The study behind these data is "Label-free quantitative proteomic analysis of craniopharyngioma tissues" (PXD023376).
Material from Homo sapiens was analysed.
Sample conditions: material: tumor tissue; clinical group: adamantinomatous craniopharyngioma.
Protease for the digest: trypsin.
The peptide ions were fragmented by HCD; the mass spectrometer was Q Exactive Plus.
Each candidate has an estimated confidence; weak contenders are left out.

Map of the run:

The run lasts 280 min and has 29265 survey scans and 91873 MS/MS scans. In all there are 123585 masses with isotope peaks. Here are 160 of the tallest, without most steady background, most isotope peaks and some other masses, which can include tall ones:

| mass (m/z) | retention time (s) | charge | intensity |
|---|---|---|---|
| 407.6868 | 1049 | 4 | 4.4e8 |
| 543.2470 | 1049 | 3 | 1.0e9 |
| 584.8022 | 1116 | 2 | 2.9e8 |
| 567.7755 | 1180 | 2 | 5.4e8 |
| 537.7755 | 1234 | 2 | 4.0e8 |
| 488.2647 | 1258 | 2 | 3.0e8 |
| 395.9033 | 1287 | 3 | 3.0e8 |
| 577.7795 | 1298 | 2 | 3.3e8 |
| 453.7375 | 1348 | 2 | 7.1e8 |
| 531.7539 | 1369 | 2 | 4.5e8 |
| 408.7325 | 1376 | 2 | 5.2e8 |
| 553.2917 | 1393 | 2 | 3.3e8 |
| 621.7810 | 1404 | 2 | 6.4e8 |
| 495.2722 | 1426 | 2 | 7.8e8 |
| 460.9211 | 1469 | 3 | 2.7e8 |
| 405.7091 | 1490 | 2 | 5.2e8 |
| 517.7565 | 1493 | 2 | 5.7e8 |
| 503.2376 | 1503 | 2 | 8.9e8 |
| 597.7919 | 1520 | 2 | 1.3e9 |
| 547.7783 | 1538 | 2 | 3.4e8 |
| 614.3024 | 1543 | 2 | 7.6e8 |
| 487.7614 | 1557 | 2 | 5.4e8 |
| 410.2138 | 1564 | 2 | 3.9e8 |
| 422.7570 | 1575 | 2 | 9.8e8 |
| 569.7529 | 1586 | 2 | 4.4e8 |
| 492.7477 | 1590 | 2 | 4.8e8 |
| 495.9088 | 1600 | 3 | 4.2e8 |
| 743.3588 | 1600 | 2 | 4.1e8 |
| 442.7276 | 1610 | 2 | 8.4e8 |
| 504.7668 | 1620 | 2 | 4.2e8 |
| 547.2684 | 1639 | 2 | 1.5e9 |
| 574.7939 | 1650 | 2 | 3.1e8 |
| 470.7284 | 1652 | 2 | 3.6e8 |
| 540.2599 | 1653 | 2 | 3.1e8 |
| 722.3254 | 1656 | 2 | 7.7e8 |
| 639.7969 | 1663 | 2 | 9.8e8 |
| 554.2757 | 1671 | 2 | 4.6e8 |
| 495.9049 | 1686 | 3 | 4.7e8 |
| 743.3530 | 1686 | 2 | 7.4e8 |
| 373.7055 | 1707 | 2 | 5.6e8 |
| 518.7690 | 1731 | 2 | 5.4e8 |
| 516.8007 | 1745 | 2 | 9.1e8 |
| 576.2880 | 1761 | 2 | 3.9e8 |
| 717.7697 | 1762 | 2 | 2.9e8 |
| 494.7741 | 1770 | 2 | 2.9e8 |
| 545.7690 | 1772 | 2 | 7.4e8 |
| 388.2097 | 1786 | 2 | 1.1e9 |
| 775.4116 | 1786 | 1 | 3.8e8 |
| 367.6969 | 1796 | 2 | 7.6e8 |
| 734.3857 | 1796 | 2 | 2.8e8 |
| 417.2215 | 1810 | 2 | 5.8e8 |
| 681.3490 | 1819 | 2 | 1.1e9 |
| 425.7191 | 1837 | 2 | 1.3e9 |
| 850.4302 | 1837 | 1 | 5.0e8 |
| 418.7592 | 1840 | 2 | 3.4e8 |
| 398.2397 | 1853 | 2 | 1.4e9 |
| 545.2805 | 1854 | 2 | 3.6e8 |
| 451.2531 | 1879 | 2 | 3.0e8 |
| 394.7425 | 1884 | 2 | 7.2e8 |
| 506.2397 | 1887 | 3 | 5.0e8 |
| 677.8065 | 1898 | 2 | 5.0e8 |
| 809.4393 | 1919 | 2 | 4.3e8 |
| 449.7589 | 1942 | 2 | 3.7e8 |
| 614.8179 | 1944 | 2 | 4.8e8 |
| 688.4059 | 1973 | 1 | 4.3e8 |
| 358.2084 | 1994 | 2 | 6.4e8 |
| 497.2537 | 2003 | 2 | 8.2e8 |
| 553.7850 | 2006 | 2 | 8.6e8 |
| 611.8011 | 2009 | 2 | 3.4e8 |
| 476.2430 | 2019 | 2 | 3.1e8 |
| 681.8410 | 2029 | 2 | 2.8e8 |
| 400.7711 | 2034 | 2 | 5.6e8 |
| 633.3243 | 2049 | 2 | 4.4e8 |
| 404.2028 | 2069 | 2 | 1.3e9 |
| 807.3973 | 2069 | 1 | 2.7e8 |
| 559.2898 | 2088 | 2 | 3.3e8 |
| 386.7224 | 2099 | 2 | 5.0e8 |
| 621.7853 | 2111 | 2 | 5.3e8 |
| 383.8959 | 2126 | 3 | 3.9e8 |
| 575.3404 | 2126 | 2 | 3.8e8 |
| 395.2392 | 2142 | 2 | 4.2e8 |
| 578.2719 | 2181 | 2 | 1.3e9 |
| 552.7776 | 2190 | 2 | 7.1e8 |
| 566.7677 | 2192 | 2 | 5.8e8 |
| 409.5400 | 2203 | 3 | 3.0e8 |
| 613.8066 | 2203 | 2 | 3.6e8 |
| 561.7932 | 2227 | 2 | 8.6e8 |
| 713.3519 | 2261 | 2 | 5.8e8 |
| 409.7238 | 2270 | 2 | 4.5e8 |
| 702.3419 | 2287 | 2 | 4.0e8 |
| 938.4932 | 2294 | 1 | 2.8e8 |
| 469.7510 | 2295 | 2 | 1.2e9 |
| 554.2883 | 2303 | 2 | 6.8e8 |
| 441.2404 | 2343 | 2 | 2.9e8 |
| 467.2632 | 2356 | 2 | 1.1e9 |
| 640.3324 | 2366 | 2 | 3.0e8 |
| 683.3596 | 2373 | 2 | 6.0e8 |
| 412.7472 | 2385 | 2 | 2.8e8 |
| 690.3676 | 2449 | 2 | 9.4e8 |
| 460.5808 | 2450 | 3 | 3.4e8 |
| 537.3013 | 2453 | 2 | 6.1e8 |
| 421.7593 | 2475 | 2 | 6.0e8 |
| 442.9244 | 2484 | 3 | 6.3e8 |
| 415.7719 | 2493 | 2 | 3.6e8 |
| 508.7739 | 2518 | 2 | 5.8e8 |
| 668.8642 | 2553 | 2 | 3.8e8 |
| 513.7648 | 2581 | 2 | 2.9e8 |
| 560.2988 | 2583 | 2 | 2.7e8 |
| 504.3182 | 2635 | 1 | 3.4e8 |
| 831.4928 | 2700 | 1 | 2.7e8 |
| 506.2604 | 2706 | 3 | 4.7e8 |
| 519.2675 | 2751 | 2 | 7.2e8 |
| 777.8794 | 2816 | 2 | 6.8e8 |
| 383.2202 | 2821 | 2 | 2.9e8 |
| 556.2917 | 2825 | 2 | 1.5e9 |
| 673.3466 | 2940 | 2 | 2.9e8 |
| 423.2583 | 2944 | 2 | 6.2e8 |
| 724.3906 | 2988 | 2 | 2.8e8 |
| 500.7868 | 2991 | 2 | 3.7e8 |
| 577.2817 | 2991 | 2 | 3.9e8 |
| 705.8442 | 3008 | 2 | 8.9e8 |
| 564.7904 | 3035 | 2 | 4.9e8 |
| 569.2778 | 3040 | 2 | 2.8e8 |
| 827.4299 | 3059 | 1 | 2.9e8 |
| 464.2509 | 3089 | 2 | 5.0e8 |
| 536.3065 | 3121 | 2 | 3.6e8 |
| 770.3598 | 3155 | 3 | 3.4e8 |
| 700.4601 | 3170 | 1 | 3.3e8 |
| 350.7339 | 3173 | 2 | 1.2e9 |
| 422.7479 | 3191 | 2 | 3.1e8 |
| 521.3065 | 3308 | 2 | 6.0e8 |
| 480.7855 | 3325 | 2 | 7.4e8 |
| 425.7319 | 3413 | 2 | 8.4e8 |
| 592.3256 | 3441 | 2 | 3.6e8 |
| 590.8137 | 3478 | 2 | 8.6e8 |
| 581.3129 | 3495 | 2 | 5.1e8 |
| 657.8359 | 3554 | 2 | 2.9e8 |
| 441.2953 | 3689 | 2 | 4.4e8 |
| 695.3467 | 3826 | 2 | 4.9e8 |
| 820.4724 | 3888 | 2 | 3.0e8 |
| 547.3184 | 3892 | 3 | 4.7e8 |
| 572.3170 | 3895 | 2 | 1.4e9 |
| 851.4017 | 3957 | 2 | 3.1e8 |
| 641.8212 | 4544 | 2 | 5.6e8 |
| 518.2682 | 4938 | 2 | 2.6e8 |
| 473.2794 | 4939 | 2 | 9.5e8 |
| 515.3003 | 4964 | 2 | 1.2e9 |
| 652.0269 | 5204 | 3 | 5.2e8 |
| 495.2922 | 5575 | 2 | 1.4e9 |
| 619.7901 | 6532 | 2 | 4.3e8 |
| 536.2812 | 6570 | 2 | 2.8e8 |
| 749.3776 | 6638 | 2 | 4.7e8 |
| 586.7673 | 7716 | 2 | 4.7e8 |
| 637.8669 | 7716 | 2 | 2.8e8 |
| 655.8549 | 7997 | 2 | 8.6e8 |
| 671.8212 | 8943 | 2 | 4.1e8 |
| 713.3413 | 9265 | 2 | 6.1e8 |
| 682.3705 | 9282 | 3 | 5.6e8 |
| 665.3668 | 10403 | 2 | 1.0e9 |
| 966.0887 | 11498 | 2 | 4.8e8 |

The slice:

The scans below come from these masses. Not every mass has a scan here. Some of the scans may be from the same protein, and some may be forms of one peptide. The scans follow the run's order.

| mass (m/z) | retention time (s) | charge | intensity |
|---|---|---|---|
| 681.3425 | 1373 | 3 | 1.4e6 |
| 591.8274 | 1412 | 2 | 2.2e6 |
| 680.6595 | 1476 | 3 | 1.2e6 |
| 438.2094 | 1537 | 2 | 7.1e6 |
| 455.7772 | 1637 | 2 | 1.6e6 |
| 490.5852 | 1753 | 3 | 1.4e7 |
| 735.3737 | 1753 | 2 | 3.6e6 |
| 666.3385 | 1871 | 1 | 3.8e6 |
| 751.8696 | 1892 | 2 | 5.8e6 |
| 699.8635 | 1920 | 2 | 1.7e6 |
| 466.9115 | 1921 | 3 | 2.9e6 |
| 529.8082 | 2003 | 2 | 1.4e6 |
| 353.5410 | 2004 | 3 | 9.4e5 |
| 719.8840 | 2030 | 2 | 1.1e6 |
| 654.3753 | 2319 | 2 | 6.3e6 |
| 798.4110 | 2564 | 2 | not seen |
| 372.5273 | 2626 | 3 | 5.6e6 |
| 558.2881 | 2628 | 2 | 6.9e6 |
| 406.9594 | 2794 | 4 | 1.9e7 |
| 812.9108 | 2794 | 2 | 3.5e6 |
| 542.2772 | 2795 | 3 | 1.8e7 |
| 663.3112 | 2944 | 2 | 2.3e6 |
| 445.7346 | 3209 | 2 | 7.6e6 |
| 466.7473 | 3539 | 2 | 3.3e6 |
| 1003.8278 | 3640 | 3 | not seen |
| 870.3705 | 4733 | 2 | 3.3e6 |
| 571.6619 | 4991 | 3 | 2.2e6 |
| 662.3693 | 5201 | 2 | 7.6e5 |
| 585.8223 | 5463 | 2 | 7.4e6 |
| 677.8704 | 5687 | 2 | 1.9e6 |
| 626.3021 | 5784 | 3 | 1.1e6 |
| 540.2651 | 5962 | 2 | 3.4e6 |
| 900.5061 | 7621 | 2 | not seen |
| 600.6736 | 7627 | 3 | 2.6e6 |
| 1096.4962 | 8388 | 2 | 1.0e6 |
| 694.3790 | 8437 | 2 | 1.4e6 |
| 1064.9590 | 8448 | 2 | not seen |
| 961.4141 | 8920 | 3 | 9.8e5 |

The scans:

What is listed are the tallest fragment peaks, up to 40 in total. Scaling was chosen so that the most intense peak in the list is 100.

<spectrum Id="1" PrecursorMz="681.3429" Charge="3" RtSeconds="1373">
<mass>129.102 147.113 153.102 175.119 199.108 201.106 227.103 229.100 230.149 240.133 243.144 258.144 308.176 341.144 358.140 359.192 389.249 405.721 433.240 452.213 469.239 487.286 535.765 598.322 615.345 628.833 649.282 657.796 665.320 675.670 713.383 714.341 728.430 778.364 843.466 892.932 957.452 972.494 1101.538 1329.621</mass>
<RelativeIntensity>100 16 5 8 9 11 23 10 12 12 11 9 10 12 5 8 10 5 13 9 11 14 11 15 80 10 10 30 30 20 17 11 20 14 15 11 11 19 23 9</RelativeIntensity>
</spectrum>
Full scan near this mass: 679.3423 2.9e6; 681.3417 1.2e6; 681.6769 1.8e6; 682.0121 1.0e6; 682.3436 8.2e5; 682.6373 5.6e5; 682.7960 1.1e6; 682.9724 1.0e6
ID: KETKPEPMEEDLPENKK
Reliability: confident
Also possible: n/a
Ion assignments:
147.113	y1 +K
389.249	y3 +NK
615.345	y5 +PE
308.176	y5++
728.430	y6 +L
843.466	y7 +D
972.494	y8 +E
1101.538	y9 +E
1329.621	y11 +PM
665.320	y11++
778.364	y13++ +PE
892.932	y15++ +TK
957.452	y16++ +E
258.144	b2 +KE
359.192	b3 +T
487.286	b4 +K
713.383	b6 +PE
405.721	b7++ +P
535.765	b9++ +ME
657.796	b11++ +ED
714.341	b12++ +L
129.102	y1-H2O
598.322	y5-NH3
240.133	b2-H2O
649.282	b11-NH3++
230.149	a2
675.670	precursor-NH3+++
199.108	internal PE-CO
201.106	internal PM-CO
227.103	internal PE
229.100	internal PM
243.144	internal NK
341.144	internal PEN
358.140	internal EPM
469.239	internal PENK

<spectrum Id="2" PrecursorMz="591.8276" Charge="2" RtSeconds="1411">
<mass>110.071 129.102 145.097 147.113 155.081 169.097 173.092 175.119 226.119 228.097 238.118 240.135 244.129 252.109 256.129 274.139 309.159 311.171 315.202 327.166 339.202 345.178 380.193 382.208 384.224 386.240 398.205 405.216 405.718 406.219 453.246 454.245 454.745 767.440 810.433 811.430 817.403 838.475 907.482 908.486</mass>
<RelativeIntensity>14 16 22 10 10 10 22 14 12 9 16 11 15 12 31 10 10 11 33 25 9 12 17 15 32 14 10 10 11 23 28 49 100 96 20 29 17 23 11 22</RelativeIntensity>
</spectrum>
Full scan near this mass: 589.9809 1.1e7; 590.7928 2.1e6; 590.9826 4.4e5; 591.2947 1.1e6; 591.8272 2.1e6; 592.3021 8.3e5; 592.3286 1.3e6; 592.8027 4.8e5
ID: ATTAAPAAAAAPAK
Reliability: confident
Also possible: n/a
Ion assignments:
147.113	y1 +K
315.202	y3 +PA
386.240	y4 +A
767.440	y9
384.224	y9++
838.475	y10 +A
173.092	b2 +AT
274.139	b3 +T
345.178	b4 +A
129.102	y1-H2O
155.081	b2-H2O
256.129	b3-H2O
327.166	b4-H2O
398.205	b5-H2O
145.097	a2
169.097	internal AP
226.119	internal TAA-H2O
240.135	internal AAP
244.129	internal TAA
311.171	internal AAPA
382.208	internal PAAAA
453.246	internal PAAAAA

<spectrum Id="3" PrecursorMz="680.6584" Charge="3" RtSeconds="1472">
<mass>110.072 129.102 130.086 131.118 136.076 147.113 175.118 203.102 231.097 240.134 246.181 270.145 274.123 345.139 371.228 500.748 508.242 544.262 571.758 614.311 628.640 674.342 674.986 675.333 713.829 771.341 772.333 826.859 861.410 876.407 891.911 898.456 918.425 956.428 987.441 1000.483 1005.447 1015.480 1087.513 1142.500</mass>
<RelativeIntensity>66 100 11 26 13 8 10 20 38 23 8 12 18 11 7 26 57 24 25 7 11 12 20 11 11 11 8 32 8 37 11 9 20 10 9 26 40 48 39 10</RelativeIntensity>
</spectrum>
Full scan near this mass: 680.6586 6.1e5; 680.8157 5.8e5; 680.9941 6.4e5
ID: KEIQN[Deamidated]GNLHESDSESVPR
Reliability: confident
Also possible: n/a
Ion assignments:
175.118	y1 +R
674.342	y6
876.407	y8 +SD
1005.447	y9 +E
1142.500	y10 +H
571.758	y10++
713.829	y13++ +GNL
771.341	y14++ +N[Deamidated]
891.911	y16++ +IQ
956.428	y17++ +E
371.228	b3 +KEI
614.311	b5 +QN[Deamidated]
898.456	b8 +GNL
772.333	y7-NH3
987.441	y9-H2O
240.134	b2-H2O
826.859	b15-NH3++
674.986	precursor-NH3+++
110.072	imm(H)

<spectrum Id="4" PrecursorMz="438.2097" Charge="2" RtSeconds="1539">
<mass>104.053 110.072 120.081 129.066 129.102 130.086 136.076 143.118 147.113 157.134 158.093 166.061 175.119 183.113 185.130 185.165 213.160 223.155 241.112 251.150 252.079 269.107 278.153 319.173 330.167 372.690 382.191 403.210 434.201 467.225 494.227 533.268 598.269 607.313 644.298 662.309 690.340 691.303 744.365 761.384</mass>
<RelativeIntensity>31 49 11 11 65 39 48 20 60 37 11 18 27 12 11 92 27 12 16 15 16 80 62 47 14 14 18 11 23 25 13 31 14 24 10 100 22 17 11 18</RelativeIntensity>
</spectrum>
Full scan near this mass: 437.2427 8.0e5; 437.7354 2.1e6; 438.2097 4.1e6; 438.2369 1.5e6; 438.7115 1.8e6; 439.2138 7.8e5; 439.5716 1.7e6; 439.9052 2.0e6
ID: MHITDMK
Reliability: confident
Also possible: n/a
Ion assignments:
147.113	y1 +K
278.153	y2 +M
494.227	y4 +TD
607.313	y5 +I
744.365	y6 +H
372.690	y6++
269.107	b2 +MH
382.191	b3 +I
598.269	b5 +TD
129.102	y1-H2O
130.086	y1-NH3
241.112	a2
330.167	internal ITD
467.225	internal HITD
104.053	imm(M)
110.072	imm(H)
Likely interfering peptide: LVEVDSGR [z=2] - y1 175.119, b2 213.160, y3 319.173, y4 434.201, y5 533.268, y6 662.309, y7 761.384

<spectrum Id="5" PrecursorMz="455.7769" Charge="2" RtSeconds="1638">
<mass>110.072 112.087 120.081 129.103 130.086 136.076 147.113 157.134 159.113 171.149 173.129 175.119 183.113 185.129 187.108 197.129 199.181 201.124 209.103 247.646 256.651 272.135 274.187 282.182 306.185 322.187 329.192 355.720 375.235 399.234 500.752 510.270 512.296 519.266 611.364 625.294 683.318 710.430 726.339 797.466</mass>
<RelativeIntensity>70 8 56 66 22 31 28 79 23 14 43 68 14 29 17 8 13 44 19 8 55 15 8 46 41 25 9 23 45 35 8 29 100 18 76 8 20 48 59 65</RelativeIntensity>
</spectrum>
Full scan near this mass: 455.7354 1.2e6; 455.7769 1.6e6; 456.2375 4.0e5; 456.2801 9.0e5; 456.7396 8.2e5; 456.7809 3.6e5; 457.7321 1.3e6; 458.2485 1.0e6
ID: LSVVHTVR
Reliability: confident
Also possible: n/a
Ion assignments:
175.119	y1 +R
274.187	y2 +V
375.235	y3 +T
512.296	y4 +H
256.651	y4++
611.364	y5 +V
306.185	y5++
710.430	y6 +V
355.720	y6++
797.466	y7 +S
399.234	y7++
201.124	b2 +LS
247.646	y4-H2O++
183.113	b2-H2O
282.182	b3-H2O
173.129	a2
159.113	internal SV-CO
187.108	internal SV
110.072	imm(H)
112.087	imm(R-NH3)

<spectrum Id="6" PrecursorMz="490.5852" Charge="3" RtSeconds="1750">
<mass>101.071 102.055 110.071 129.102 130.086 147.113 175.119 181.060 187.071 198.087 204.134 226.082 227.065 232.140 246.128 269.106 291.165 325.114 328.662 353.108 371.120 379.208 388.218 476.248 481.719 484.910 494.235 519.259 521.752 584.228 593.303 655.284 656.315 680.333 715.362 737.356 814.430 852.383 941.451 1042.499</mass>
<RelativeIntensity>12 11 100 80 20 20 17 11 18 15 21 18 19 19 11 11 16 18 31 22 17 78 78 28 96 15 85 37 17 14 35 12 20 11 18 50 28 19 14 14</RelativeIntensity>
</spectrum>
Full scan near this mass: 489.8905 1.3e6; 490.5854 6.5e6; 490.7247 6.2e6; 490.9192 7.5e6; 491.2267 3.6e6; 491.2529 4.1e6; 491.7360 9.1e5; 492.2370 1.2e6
ID: KGEITGEVHMPSGK
Reliability: confident
Also possible: n/a
Ion assignments:
147.113	y1 +K
204.134	y2 +G
291.165	y3 +S
388.218	y4 +P
519.259	y5 +M
656.315	y6 +H
328.662	y6++
941.451	y9 +GEV
1042.499	y10 +T
521.752	y10++
715.362	b7
814.430	b8 +V
476.248	b9++ +H
129.102	y1-H2O
130.086	y1-NH3
484.910	precursor-NH3+++
187.071	internal GE
269.106	internal HM
102.055	imm(E)
110.071	imm(H)
Likely interfering peptide: QDGSVDFGR [z=2] - y1 175.119, y2 232.140, y3 379.208, y4 494.235, y5 593.303, y6 680.333, y7 737.356, y8 852.383

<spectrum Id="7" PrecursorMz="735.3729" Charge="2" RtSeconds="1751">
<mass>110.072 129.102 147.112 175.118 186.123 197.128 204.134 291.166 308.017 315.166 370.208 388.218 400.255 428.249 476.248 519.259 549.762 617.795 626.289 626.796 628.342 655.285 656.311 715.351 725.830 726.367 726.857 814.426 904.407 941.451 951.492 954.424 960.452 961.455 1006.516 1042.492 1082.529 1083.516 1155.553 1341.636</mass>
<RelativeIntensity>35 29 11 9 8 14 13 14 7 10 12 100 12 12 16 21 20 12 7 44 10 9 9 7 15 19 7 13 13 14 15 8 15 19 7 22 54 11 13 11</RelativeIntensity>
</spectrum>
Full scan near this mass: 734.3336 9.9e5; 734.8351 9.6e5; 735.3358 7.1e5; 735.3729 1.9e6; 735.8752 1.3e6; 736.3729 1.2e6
The same neutral mass as scan 6, at another charge and at about the same time. Shared peaks include scan 6's y1, y2, y3, y4, y5, y6, y9 and y10.
ID: KGEITGEVHMPSGK
Reliability: confident
Also possible: n/a
Ion assignments:
147.112	y1 +K
204.134	y2 +G
291.166	y3 +S
388.218	y4 +P
519.259	y5 +M
656.311	y6 +H
941.451	y9 +GEV
1042.492	y10 +T
1341.636	y13 +GEI
186.123	b2 +KG
315.166	b3 +E
428.249	b4 +I
715.351	b7 +TGE
814.426	b8 +V
951.492	b9 +H
476.248	b9++
1082.529	b10 +M
129.102	y1-H2O
370.208	y4-H2O
400.255	a4
726.367	precursor-H2O++
726.857	precursor-NH3++
110.072	imm(H)

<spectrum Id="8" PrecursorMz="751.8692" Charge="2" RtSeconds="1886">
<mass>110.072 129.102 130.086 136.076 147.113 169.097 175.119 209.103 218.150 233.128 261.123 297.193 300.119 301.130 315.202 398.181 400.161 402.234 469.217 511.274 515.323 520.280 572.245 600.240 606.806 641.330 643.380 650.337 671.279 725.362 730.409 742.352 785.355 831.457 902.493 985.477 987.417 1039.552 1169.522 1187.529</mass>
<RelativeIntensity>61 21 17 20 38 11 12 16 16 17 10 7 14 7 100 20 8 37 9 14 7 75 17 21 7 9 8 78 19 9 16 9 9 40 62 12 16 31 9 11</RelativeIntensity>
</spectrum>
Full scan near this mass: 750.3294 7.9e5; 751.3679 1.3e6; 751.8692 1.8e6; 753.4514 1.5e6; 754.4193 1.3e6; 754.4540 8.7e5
ID: unknown

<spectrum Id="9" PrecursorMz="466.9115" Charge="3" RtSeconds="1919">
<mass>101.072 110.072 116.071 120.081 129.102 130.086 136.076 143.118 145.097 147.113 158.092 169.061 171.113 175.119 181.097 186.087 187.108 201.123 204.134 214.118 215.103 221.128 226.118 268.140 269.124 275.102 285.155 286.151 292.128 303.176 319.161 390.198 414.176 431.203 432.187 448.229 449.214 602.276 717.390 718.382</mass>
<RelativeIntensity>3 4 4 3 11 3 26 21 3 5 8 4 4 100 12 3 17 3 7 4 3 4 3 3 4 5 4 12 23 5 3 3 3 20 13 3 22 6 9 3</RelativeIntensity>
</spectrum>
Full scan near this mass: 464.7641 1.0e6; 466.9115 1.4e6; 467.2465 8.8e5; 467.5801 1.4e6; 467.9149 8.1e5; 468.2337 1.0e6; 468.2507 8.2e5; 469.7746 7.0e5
ID: GIVNAVKDPDAN[Deamidated]GK
Reliability: probable
Also possible: n/a
Ion assignments:
147.113	y1 +K
204.134	y2 +G
319.161	y3 +N[Deamidated]
390.198	y4 +A
602.276	y6 +PD
171.113	b2 +GI
129.102	y1-H2O
130.086	y1-NH3
187.108	y2-NH3
143.118	a2

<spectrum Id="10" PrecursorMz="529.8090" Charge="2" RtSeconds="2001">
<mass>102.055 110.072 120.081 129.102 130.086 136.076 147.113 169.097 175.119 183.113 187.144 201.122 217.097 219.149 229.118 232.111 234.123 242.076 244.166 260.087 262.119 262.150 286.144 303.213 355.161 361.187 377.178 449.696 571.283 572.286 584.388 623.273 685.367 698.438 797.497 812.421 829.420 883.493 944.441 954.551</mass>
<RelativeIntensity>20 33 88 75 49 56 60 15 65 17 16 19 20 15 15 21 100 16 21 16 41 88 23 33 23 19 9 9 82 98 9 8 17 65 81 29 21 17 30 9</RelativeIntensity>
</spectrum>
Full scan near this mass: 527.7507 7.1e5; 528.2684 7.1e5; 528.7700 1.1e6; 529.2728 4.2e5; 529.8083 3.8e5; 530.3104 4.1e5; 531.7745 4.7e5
ID: NFVNIRPAK
Reliability: confident
Also possible: n/a
Ion assignments:
147.113	y1 +K
584.388	y5
698.438	y6 +N
797.497	y7 +V
262.119	b2 +NF
361.187	b3 +V
129.102	y1-H2O
130.086	y1-NH3
201.122	y2-NH3
571.283	b5-NH3
234.123	a2
169.097	internal PA
120.081	imm(F)

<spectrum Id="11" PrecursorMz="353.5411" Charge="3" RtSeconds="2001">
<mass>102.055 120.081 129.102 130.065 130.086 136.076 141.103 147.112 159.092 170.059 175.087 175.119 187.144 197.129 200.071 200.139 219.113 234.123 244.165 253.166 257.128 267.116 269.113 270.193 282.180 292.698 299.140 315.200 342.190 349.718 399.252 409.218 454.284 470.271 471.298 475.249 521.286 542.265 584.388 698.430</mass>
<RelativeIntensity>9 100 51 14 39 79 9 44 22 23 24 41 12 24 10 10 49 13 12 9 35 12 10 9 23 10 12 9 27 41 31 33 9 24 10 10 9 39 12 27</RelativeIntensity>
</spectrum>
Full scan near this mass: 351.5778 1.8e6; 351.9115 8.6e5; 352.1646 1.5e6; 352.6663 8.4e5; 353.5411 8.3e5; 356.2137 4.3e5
The same neutral mass as scan 10, at another charge and at about the same time. Recurring here: scan 10's y1, y5 and y6.
ID: NFVNIRPAK
Reliability: confident
Also possible: n/a
Ion assignments:
147.112	y1 +K
315.200	y3 +PA
471.298	y4 +R
584.388	y5 +I
292.698	y5++
698.430	y6 +N
349.718	y6++
399.252	y7++ +V
129.102	y1-H2O
130.086	y1-NH3
200.139	y2-H2O
234.123	a2
120.081	imm(F)

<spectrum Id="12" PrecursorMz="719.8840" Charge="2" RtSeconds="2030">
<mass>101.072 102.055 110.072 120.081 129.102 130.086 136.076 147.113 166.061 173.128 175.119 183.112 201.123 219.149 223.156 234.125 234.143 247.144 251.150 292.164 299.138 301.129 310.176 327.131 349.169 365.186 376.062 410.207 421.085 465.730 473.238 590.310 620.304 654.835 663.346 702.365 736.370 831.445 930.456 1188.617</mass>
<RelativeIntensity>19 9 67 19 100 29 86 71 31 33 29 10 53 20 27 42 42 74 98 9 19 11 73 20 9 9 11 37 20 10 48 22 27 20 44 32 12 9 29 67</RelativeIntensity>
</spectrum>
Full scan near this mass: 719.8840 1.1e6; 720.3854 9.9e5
ID: LHGTAQQLLQDSK
Reliability: confident
Also possible: n/a
Ion assignments:
147.113	y1 +K
234.143	y2 +S
349.169	y3 +D
590.310	y5 +LQ
831.445	y7 +QL
1188.617	y11
663.346	y12++ +H
251.150	b2 +LH
736.370	b7
129.102	y1-H2O
130.086	y1-NH3
654.835	y12-NH3++
223.156	a2
101.072	imm(Q)
110.072	imm(H)

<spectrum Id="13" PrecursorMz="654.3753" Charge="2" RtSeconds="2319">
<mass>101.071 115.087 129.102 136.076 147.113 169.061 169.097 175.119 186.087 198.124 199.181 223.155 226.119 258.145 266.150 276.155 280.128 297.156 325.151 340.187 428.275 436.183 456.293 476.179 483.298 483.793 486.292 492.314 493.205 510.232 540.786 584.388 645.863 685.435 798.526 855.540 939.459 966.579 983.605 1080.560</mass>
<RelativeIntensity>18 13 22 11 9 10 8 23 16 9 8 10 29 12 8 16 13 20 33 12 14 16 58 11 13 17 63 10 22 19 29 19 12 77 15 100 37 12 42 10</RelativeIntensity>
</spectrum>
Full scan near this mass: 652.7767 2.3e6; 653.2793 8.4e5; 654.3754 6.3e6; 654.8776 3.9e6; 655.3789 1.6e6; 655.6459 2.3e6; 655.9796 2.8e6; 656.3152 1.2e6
ID: APGESPKGKAPLR
Reliability: probable
Also possible: n/a
Ion assignments:
175.119	y1 +R
456.293	y4 +APL
584.388	y5 +K
169.097	b2 +AP
226.119	b3 +G
198.124	a3
645.863	precursor-NH3++

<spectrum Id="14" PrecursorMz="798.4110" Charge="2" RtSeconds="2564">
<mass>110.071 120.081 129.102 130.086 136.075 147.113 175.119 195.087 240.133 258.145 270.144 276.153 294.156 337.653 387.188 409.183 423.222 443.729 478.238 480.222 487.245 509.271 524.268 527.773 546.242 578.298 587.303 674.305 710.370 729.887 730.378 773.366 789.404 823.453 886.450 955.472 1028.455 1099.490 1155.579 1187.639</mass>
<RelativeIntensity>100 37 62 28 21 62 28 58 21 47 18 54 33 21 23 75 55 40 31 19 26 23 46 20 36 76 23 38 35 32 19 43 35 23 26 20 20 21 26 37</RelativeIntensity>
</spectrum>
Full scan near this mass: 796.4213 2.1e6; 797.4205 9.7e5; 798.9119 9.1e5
ID: HGVDHQVISVTFEK
Reliability: confident
Also possible: n/a
Ion assignments:
147.113	y1 +K
276.153	y2 +E
423.222	y3 +F
524.268	y4 +T
710.370	y6 +SV
823.453	y7 +I
1187.639	y10 +HQV
729.887	y13++ +GVD
195.087	b2 +HG
294.156	b3 +V
409.183	b4 +D
546.242	b5 +H
674.305	b6 +Q
773.366	b7 +V
387.188	b7++
886.450	b8 +I
443.729	b8++
487.245	b9++ +S
587.303	b11++ +VT
129.102	y1-H2O
130.086	y1-NH3
258.145	y2-H2O
955.472	b9-H2O
478.238	b9-H2O++
527.773	b10-H2O++
1155.579	b11-H2O
578.298	b11-H2O++
789.404	precursor-H2O++
480.222	internal VDHQ
110.071	imm(H)
120.081	imm(F)

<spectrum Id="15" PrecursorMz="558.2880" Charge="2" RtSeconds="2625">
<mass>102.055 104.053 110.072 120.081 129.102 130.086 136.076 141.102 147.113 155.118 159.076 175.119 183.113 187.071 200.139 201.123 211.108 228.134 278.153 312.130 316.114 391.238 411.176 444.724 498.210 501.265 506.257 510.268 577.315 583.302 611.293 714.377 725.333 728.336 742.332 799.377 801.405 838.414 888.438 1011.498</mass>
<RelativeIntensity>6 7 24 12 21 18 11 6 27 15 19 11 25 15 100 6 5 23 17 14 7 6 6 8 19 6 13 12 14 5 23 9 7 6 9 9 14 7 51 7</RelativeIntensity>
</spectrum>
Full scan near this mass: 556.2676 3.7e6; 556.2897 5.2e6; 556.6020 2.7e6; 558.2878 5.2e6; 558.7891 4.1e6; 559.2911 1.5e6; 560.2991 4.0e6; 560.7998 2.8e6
ID: NLSSHWLMK
Reliability: confident
Also possible: n/a
Ion assignments:
147.113	y1 +K
278.153	y2 +M
391.238	y3 +L
577.315	y4 +W
714.377	y5 +H
801.405	y6 +S
888.438	y7 +S
444.724	y7++
501.265	y8++ +L
228.134	b2 +NL
725.333	b6
838.414	b7 +L
129.102	y1-H2O
130.086	y1-NH3
211.108	b2-NH3
200.139	a2
183.113	internal LS-H2O
201.123	internal LS
312.130	internal SSH
411.176	internal SHW
498.210	internal SSHW
104.053	imm(M)
110.072	imm(H)

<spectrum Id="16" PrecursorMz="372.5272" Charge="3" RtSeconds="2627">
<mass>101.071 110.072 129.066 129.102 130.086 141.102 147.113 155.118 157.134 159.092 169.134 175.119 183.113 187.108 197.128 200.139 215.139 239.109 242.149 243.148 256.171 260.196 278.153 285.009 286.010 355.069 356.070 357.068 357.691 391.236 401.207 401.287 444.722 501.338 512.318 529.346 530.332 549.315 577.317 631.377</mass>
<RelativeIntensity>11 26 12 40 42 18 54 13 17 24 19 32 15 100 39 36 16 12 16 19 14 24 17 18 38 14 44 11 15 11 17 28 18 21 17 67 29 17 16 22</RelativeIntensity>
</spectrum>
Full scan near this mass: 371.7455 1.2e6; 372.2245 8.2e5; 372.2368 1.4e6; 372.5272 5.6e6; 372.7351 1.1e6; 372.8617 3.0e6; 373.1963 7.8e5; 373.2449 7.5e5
The same neutral mass as scan 15, in a different charge state and at about the same time. Recurring here: scan 15's y1, y2, y3, y4 and y7++.
ID: NLSSHWLMK
Reliability: confident
Also possible: n/a
Ion assignments:
147.113	y1 +K
278.153	y2 +M
391.236	y3 +L
577.317	y4 +W
357.691	y5++ +H
401.207	y6++ +S
444.722	y7++ +S
129.102	y1-H2O
130.086	y1-NH3
200.139	a2
110.072	imm(H)
159.092	imm(W)

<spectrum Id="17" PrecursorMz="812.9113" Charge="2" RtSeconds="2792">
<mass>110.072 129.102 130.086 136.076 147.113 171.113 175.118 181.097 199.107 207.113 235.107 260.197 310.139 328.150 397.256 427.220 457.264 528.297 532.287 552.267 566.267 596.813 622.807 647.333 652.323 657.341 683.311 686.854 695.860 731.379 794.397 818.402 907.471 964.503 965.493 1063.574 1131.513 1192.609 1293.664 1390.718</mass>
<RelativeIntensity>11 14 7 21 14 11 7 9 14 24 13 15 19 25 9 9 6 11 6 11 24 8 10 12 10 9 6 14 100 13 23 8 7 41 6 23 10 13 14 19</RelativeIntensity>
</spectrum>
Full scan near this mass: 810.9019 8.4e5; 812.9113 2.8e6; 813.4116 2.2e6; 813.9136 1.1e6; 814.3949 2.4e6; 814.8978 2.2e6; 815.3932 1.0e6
ID: YAPTEVGLHEMHIK
Reliability: confident
Also possible: n/a
Ion assignments:
147.113	y1 +K
260.197	y2 +I
397.256	y3 +H
528.297	y4 +M
657.341	y5 +E
794.397	y6 +H
907.471	y7 +L
964.503	y8 +G
1063.574	y9 +V
532.287	y9++
1192.609	y10 +E
596.813	y10++
1293.664	y11 +T
647.333	y11++
1390.718	y12 +P
695.860	y12++
731.379	y13++ +A
235.107	b2 +YA
683.311	b12++
129.102	y1-H2O
130.086	y1-NH3
686.854	y12-H2O++
207.113	a2
171.113	internal GL
181.097	internal PT-H2O
199.107	internal PT
310.139	internal PTE-H2O
328.150	internal PTE
427.220	internal PTEV
110.072	imm(H)
136.076	imm(Y)

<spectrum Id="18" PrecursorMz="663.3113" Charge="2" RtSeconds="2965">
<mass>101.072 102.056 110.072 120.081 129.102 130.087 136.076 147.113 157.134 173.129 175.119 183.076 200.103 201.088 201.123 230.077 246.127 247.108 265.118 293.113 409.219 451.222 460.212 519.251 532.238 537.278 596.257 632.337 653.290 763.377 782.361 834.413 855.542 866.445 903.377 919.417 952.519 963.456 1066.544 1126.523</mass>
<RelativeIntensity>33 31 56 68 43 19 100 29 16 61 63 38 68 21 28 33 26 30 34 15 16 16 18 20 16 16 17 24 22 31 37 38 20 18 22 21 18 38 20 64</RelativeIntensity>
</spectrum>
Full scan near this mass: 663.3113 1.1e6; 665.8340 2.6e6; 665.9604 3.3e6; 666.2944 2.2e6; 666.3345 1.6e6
ID: AQYEAMLETNR
Reliability: confident
Also possible: n/a
Ion assignments:
175.119	y1 +R
519.251	y4 +ETN
632.337	y5 +L
763.377	y6 +M
834.413	y7 +A
963.456	y8 +E
1126.523	y9 +Y
200.103	b2 +AQ
183.076	b2-NH3
101.072	imm(Q)
102.056	imm(E)
136.076	imm(Y)

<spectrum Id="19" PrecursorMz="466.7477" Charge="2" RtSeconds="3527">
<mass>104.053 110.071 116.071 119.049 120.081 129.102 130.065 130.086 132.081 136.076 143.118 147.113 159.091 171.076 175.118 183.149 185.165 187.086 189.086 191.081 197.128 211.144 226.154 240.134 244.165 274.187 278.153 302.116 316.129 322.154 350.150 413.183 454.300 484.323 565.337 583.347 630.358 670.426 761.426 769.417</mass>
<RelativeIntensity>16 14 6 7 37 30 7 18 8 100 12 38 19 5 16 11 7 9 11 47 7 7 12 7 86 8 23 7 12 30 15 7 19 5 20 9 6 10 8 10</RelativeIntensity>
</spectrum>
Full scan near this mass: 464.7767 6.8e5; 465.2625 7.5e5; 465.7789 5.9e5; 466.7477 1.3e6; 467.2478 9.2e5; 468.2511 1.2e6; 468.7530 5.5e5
ID: YWEPIPK
Reliability: confident
Also possible: n/a
Ion assignments:
147.113	y1 +K
244.165	y2 +P
454.300	y4 +PI
583.347	y5 +E
769.417	y6 +W
350.150	b2 +YW
129.102	y1-H2O
130.086	y1-NH3
226.154	y2-H2O
565.337	y5-H2O
322.154	a2
183.149	internal PI-CO
211.144	internal PI
316.129	internal WE
413.183	internal WEP
136.076	imm(Y)
159.091	imm(W)

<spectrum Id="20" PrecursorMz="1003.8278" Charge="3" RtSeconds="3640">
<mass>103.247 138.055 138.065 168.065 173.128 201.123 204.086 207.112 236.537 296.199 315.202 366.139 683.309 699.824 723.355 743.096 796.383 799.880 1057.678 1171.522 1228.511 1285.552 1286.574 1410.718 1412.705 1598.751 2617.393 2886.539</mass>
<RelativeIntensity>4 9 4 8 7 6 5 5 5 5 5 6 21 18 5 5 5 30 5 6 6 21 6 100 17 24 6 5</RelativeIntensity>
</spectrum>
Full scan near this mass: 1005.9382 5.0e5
ID: MGPGIGAILERSIDMDRGFLSGPMGSGMR with an M+1 precursor
Reliability: possible
Also possible: n/a
Ion assignments:
1598.751	y15
799.880	y15++
1410.718	b14
173.128	internal SI-CO
201.123	internal SI

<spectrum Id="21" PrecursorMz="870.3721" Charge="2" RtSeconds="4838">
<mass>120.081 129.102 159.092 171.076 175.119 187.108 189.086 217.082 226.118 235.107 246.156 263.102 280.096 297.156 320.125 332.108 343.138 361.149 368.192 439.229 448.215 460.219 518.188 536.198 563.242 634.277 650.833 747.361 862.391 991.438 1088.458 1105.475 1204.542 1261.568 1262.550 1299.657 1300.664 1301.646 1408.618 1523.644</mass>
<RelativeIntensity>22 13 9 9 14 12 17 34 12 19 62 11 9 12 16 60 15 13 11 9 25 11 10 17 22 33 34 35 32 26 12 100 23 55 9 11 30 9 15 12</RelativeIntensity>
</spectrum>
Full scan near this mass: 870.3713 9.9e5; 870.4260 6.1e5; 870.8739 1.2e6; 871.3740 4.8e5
ID: SEDFGVNEDLADSDAR
Reliability: confident
Also possible: n/a
Ion assignments:
175.119	y1 +R
246.156	y2 +A
448.215	y4 +SD
563.242	y5 +D
634.277	y6 +A
747.361	y7 +L
862.391	y8 +D
991.438	y9 +E
1105.475	y10 +N
1204.542	y11 +V
1261.568	y12 +G
1523.644	y14 +DF
217.082	b2 +SE
332.108	b3 +D
536.198	b5 +FG
518.188	b5-H2O
1088.458	b10-H2O
189.086	a2
235.107	internal DF-CO
263.102	internal DF
320.125	internal DFG
120.081	imm(F)

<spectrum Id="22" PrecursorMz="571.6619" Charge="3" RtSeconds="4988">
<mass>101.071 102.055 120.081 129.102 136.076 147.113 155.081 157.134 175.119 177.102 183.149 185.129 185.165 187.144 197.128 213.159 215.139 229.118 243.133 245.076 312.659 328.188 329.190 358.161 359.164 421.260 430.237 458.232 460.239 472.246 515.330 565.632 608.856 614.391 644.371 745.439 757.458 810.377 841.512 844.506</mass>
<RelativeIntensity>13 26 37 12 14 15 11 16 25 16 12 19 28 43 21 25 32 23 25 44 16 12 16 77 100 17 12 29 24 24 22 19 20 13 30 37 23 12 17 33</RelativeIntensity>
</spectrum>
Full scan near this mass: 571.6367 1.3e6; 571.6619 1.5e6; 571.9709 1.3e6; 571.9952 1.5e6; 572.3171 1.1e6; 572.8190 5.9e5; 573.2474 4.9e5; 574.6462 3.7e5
ID: QTGPISATLVMTRPIK
Reliability: probable
Also possible: n/a
Ion assignments:
147.113	y1 +K
614.391	y5
745.439	y6 +M
844.506	y7 +V
608.856	y11++
129.102	y1-H2O
101.071	a1

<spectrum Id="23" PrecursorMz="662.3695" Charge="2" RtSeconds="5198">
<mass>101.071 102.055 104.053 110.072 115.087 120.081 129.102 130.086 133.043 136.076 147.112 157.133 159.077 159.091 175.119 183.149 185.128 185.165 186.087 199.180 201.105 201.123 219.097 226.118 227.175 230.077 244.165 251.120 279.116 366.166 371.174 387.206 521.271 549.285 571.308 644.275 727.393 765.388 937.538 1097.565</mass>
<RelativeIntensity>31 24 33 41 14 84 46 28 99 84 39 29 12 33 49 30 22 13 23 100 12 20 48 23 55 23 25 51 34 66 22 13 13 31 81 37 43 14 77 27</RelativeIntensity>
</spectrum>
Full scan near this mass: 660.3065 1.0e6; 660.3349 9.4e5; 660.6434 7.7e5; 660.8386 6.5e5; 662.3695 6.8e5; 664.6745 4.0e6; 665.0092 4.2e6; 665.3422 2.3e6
ID: IIC[Carbamidomethyl]PIGVPETPK
Reliability: confident
Also possible: n/a
Ion assignments:
147.112	y1 +K
244.165	y2 +P
571.308	y5 +PET
727.393	y7 +GV
937.538	y9 +PI
1097.565	y10 +C[Carbamidomethyl]
549.285	y10++
227.175	b2 +II
387.206	b3 +C[Carbamidomethyl]
129.102	y1-H2O
130.086	y1-NH3
199.180	a2
371.174	internal IC[Carbamidomethyl]P
102.055	imm(E)
133.043	imm(C(cam))

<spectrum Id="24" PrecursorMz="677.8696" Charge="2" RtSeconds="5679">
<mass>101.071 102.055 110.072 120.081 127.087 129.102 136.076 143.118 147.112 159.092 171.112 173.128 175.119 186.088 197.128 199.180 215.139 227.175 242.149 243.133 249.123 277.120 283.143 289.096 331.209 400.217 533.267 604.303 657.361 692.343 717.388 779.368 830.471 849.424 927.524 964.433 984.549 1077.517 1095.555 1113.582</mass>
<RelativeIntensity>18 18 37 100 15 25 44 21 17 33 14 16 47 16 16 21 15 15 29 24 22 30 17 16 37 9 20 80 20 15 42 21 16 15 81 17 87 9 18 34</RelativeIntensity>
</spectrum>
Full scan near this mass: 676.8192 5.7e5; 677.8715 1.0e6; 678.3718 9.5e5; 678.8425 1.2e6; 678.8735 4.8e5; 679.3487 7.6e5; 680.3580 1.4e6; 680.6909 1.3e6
ID: AGIEGPLLASDVGR
Reliability: confident
Also possible: n/a
Ion assignments:
175.119	y1 +R
331.209	y3 +VG
533.267	y5 +SD
604.303	y6 +A
717.388	y7 +L
830.471	y8 +L
927.524	y9 +P
984.549	y10 +G
1113.582	y11 +E
242.149	b3 +AGI
101.071	a2
143.118	internal GI-CO
171.112	internal GI
199.180	internal LL-CO
215.139	internal IE-CO
227.175	internal LL
243.133	internal IE
102.055	imm(E)

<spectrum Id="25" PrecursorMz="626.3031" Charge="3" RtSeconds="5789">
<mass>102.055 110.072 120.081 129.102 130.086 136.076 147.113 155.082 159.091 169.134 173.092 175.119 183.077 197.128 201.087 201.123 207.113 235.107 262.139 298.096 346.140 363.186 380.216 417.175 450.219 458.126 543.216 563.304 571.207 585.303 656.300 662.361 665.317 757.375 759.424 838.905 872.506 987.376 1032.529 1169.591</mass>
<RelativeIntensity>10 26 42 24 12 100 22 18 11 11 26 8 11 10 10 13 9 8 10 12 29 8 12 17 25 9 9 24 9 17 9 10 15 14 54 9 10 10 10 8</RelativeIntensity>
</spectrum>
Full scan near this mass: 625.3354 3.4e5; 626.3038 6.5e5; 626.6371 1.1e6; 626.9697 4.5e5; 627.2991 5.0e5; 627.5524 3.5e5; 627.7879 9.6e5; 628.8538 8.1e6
ID: EAYALC[Carbamidomethyl]HC[Carbamidomethyl]LPVLSTDK
Reliability: confident
Also possible: n/a
Ion assignments:
147.113	y1 +K
262.139	y2 +D
363.186	y3 +T
450.219	y4 +S
563.304	y5 +L
662.361	y6 +V
759.424	y7 +P
380.216	y7++
872.506	y8 +L
1032.529	y9 +C[Carbamidomethyl]
1169.591	y10 +H
585.303	y10++
665.317	y11++ +C[Carbamidomethyl]
757.375	y13++ +AL
838.905	y14++ +Y
201.087	b2 +EA
129.102	y1-H2O
130.086	y1-NH3
183.077	b2-H2O
346.140	b3-H2O
417.175	b4-H2O
987.376	b8-H2O
102.055	a1
173.092	a2
169.134	internal PV-CO
197.128	internal PV
201.123	internal LS
207.113	internal AY-CO
235.107	internal AY
298.096	internal C[Carbamidomethyl]H
458.126	internal C[Carbamidomethyl]HC[Carbamidomethyl]
571.207	internal LC[Carbamidomethyl]HC[Carbamidomethyl]
110.072	imm(H)
136.076	imm(Y)

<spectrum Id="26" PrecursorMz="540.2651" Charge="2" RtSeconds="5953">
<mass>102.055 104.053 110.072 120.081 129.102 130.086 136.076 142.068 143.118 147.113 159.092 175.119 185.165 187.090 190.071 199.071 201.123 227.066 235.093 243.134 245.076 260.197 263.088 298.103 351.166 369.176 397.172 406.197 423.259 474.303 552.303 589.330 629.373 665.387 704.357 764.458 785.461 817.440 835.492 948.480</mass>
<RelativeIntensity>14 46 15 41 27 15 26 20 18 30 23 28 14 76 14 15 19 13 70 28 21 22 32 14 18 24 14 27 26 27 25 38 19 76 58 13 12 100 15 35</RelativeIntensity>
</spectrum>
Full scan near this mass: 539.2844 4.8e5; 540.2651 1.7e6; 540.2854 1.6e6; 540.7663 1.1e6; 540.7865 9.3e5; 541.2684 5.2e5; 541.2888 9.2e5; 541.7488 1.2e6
ID: MMLDDIVSR
Reliability: confident
Also possible: n/a
Ion assignments:
175.119	y1 +R
474.303	y4 +IVS
589.330	y5 +D
704.357	y6 +D
817.440	y7 +L
948.480	y8 +M
263.088	b2 +MM
245.076	b2-H2O
235.093	a2
104.053	imm(M)
Likely interfering peptide: EDAVLEYLK [z=2] - y1 147.113, y2 260.197, y3 423.259, y4 552.303, y5 665.387, y6 764.458, y7 835.492

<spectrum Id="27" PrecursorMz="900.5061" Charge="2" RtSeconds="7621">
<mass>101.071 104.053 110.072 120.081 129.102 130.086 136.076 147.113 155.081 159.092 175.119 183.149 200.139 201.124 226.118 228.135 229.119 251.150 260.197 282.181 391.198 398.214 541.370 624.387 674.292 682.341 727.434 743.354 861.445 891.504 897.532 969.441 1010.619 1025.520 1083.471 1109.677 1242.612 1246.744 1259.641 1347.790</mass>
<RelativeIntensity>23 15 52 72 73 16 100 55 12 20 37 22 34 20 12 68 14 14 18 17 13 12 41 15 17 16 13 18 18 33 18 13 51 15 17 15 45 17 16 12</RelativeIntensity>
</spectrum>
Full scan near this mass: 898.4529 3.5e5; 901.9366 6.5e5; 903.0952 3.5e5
ID: QVYYHVLGLGEPLALK
Reliability: confident
Also possible: n/a
Ion assignments:
147.113	y1 +K
260.197	y2 +L
541.370	y5 +PLA
727.434	y7 +GE
897.532	y9 +GL
1010.619	y10 +L
1109.677	y11 +V
1246.744	y12 +H
228.135	b2 +QV
391.198	b3 +Y
1259.641	b11
129.102	y1-H2O
130.086	y1-NH3
674.292	b5-NH3
1242.612	b11-NH3
101.071	a1
200.139	a2
891.504	precursor-H2O++
282.181	internal PLA
110.072	imm(H)
136.076	imm(Y)

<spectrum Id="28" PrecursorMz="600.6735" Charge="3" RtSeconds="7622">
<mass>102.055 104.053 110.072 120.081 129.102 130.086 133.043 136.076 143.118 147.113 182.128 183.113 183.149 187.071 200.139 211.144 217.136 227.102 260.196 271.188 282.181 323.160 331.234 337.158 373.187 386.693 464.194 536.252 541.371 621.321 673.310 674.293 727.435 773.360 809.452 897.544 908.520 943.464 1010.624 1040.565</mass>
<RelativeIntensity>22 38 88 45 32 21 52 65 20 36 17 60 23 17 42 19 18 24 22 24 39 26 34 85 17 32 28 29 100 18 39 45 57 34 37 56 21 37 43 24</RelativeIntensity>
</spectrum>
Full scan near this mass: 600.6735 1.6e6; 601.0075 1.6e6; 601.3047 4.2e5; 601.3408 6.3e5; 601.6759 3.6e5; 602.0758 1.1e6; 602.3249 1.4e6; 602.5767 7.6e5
Same neutral mass as scan 27, at another charge and at about the same time. Recurring here: that scan's y1, y2, y5, y7, y9 and y10.
ID: QVYYHVLGLGEPLALK
Reliability: probable
Also possible: n/a
Ion assignments:
147.113	y1 +K
260.196	y2 +L
331.234	y3 +A
541.371	y5 +PL
271.188	y5++
727.435	y7 +GE
897.544	y9 +GL
1010.624	y10 +L
129.102	y1-H2O
130.086	y1-NH3
373.187	b3-H2O
536.252	b4-H2O
673.310	b5-H2O
674.293	b5-NH3
337.158	b5-H2O++
773.360	b6-NH3
386.693	b6-H2O++
943.464	b8-NH3
621.321	b11-H2O++
200.139	a2
183.149	internal PL-CO
187.071	internal GE
211.144	internal PL
227.102	internal EP
282.181	internal PLA
464.194	internal YYH
102.055	imm(E)
110.072	imm(H)
136.076	imm(Y)

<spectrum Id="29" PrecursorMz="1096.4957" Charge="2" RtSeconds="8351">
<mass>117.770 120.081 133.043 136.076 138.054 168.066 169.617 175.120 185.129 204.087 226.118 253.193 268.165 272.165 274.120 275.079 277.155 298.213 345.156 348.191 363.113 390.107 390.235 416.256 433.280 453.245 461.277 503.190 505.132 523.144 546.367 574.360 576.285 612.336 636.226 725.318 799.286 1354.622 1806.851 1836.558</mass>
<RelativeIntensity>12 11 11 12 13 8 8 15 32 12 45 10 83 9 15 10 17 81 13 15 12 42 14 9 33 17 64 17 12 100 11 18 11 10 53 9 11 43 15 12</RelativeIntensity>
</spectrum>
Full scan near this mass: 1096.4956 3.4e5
ID: not identified

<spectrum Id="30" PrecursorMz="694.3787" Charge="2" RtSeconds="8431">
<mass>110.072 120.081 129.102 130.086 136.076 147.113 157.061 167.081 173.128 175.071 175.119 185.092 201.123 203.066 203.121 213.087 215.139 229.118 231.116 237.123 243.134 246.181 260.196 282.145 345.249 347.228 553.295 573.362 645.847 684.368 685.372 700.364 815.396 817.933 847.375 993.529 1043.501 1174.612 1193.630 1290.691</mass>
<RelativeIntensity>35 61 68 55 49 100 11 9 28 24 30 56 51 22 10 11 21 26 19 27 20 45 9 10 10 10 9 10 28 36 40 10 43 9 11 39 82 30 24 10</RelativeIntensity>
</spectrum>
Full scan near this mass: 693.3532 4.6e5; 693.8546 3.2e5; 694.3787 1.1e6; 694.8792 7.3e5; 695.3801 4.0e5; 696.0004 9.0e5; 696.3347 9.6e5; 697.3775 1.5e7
ID: PPSISAFDLDVVK
Reliability: confident
Also possible: n/a
Ion assignments:
147.113	y1 +K
246.181	y2 +V
345.249	y3 +V
573.362	y5 +LD
993.529	y9
1193.630	y11 +SI
1290.691	y12 +P
645.847	y12++
282.145	b3 +PPS
553.295	b6 +ISA
700.364	b7 +F
815.396	b8 +D
1043.501	b10 +LD
129.102	y1-H2O
130.086	y1-NH3
685.372	precursor-H2O++
167.081	internal PS-H2O
173.128	internal SI-CO
185.092	internal PS
201.123	internal SI
229.118	internal DL
120.081	imm(F)

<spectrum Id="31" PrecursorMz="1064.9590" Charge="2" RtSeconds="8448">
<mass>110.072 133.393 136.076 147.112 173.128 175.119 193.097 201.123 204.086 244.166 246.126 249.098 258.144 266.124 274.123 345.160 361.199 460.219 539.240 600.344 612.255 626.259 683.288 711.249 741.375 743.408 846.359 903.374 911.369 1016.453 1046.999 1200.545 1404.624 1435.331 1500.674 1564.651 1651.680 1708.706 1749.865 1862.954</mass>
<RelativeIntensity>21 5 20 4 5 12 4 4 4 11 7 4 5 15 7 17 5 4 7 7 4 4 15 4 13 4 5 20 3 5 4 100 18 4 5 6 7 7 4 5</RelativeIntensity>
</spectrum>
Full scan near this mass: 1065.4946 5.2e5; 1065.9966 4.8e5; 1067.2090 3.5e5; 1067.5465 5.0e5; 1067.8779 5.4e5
ID: SLGYGSC[Carbamidomethyl]GFPSLGYGSGFC[Carbamidomethyl]R
Reliability: confident
Also possible: n/a
Ion assignments:
175.119	y1 +R
539.240	y4 +GFC[Carbamidomethyl]
626.259	y5 +S
683.288	y6 +G
846.359	y7 +Y
903.374	y8 +G
1016.453	y9 +L
1200.545	y11 +PS
1404.624	y13 +GF
1564.651	y14 +C[Carbamidomethyl]
1651.680	y15 +S
1708.706	y16 +G
201.123	b2 +SL
258.144	b3 +G
460.219	b5-H2O
911.369	b9-H2O
173.128	a2
136.076	imm(Y)

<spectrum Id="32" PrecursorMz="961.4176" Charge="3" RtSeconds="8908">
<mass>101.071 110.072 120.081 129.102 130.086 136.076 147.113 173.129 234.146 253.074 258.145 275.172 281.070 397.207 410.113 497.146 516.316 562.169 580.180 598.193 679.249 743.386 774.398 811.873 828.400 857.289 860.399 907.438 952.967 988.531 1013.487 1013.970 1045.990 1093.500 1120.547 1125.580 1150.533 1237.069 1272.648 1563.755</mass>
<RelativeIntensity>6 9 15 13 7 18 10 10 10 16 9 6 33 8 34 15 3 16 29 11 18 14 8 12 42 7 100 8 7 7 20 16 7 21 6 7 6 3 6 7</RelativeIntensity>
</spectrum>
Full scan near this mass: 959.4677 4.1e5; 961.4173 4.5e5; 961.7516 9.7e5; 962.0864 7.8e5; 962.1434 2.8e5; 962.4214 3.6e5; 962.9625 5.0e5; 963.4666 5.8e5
ID: C[Pyro-carbamidomethyl]HESTVC[Carbamidomethyl]PDYQSYFHTIEELQQK
Reliability: likely
Also possible: n/a
Ion assignments:
147.113	y1 +K
275.172	y2 +Q
516.316	y4 +LQ
774.398	y6 +EE
988.531	y8 +TI
1125.580	y9 +H
1272.648	y10 +F
907.438	y14++
1013.487	y16++ +PD
1093.500	y17++ +C[Carbamidomethyl]
1237.069	y20++ +STV
281.070	b2 +C[Pyro-carbamidomethyl]H
410.113	b3 +E
497.146	b4 +S
598.193	b5 +T
857.289	b7 +VC[Carbamidomethyl]
129.102	y1-H2O
130.086	y1-NH3
258.145	y2-NH3
580.180	b5-H2O
679.249	b6-H2O
253.074	a2
101.071	imm(Q)
110.072	imm(H)
120.081	imm(F)
136.076	imm(Y)

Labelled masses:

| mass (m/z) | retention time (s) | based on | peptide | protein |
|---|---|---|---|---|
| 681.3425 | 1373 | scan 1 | KETKPEPMEEDLPENKK | STIP1 |
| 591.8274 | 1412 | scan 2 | ATTAAPAAAAAPAK | RPLP0 |
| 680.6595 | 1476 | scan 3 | KEIQN[Deamidated]GNLHESDSESVPR | KTN1 |
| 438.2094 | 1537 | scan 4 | MHITDMK | NDUFA9 |
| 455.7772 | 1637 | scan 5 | LSVVHTVR | MPZL2 |
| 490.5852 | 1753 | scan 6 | KGEITGEVHMPSGK | FLNB |
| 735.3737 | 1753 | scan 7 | KGEITGEVHMPSGK | FLNB |
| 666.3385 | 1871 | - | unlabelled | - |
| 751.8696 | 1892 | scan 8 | unlabelled | - |
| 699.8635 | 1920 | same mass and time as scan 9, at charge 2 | GIVNAVKDPDAN[Deamidated]GK | NDUFA9 |
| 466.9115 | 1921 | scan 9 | GIVNAVKDPDAN[Deamidated]GK | NDUFA9 |
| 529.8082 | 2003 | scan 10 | NFVNIRPAK | OAS3 |
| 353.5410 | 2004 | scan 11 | NFVNIRPAK | OAS3 |
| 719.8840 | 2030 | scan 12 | LHGTAQQLLQDSK | PKN2 |
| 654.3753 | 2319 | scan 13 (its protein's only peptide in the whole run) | APGESPKGKAPLR | ALPK3 (rests on one peptide) |
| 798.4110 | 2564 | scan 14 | HGVDHQVISVTFEK | SART3 |
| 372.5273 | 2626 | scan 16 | NLSSHWLMK | THYN1 |
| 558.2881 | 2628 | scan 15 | NLSSHWLMK | THYN1 |
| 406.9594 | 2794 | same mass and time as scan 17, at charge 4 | YAPTEVGLHEMHIK | FLNB |
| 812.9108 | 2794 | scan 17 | YAPTEVGLHEMHIK | FLNB |
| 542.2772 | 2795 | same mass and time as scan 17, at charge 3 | YAPTEVGLHEMHIK | FLNB |
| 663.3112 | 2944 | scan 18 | AQYEAMLETNR | KRT38 (or a close relative) |
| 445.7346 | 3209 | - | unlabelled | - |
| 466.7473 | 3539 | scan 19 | YWEPIPK | NRM |
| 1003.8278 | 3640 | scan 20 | MGPGIGAILERSIDMDRGFLSGPMGSGMR with an M+1 precursor (only a guess) | MYEF2, if the peptide is right |
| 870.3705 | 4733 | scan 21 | SEDFGVNEDLADSDAR | ANXA1 |
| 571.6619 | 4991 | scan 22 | QTGPISATLVMTRPIK | FBLN5 |
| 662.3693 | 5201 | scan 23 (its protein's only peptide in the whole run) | IIC[Carbamidomethyl]PIGVPETPK | BPTF (rests on one peptide) |
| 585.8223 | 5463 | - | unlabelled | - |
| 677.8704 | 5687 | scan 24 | AGIEGPLLASDVGR | SON |
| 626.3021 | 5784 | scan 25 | EAYALC[Carbamidomethyl]HC[Carbamidomethyl]LPVLSTDK | COPS6 |
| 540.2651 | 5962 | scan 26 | MMLDDIVSR | KHSRP |
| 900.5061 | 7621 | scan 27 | QVYYHVLGLGEPLALK | NRM |
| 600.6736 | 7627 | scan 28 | QVYYHVLGLGEPLALK | NRM |
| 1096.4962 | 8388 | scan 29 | unlabelled | - |
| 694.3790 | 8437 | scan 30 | PPSISAFDLDVVK | SF3A1 |
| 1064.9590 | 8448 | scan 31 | SLGYGSC[Carbamidomethyl]GFPSLGYGSGFC[Carbamidomethyl]R | KRTAP13-2 (or a close relative) |
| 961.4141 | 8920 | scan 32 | C[Pyro-carbamidomethyl]HESTVC[Carbamidomethyl]PDYQSYFHTIEELQQK (uncertain) | KRT38 (or a close relative), if the peptide is right |

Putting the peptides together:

- Scans 4 and 9: 2 peptides of NADH dehydrogenase [ubiquinone] 1 alpha subcomplex subunit 9, mitochondrial (NDUFA9, Q16795). These scans cover residues 248-261 and 322-328 of its 377 residues.
- Scans 6, 7 and 17: 2 peptides of Filamin-B (FLNB, O75369). These scans cover residues 1757-1770 and 1788-1801 of its 2602 residues.
- Scans 19, 27 and 28: 2 peptides of Nurim (NRM, Q8IXM6). These scans cover residues 115-121 and 169-184 of its 262 residues.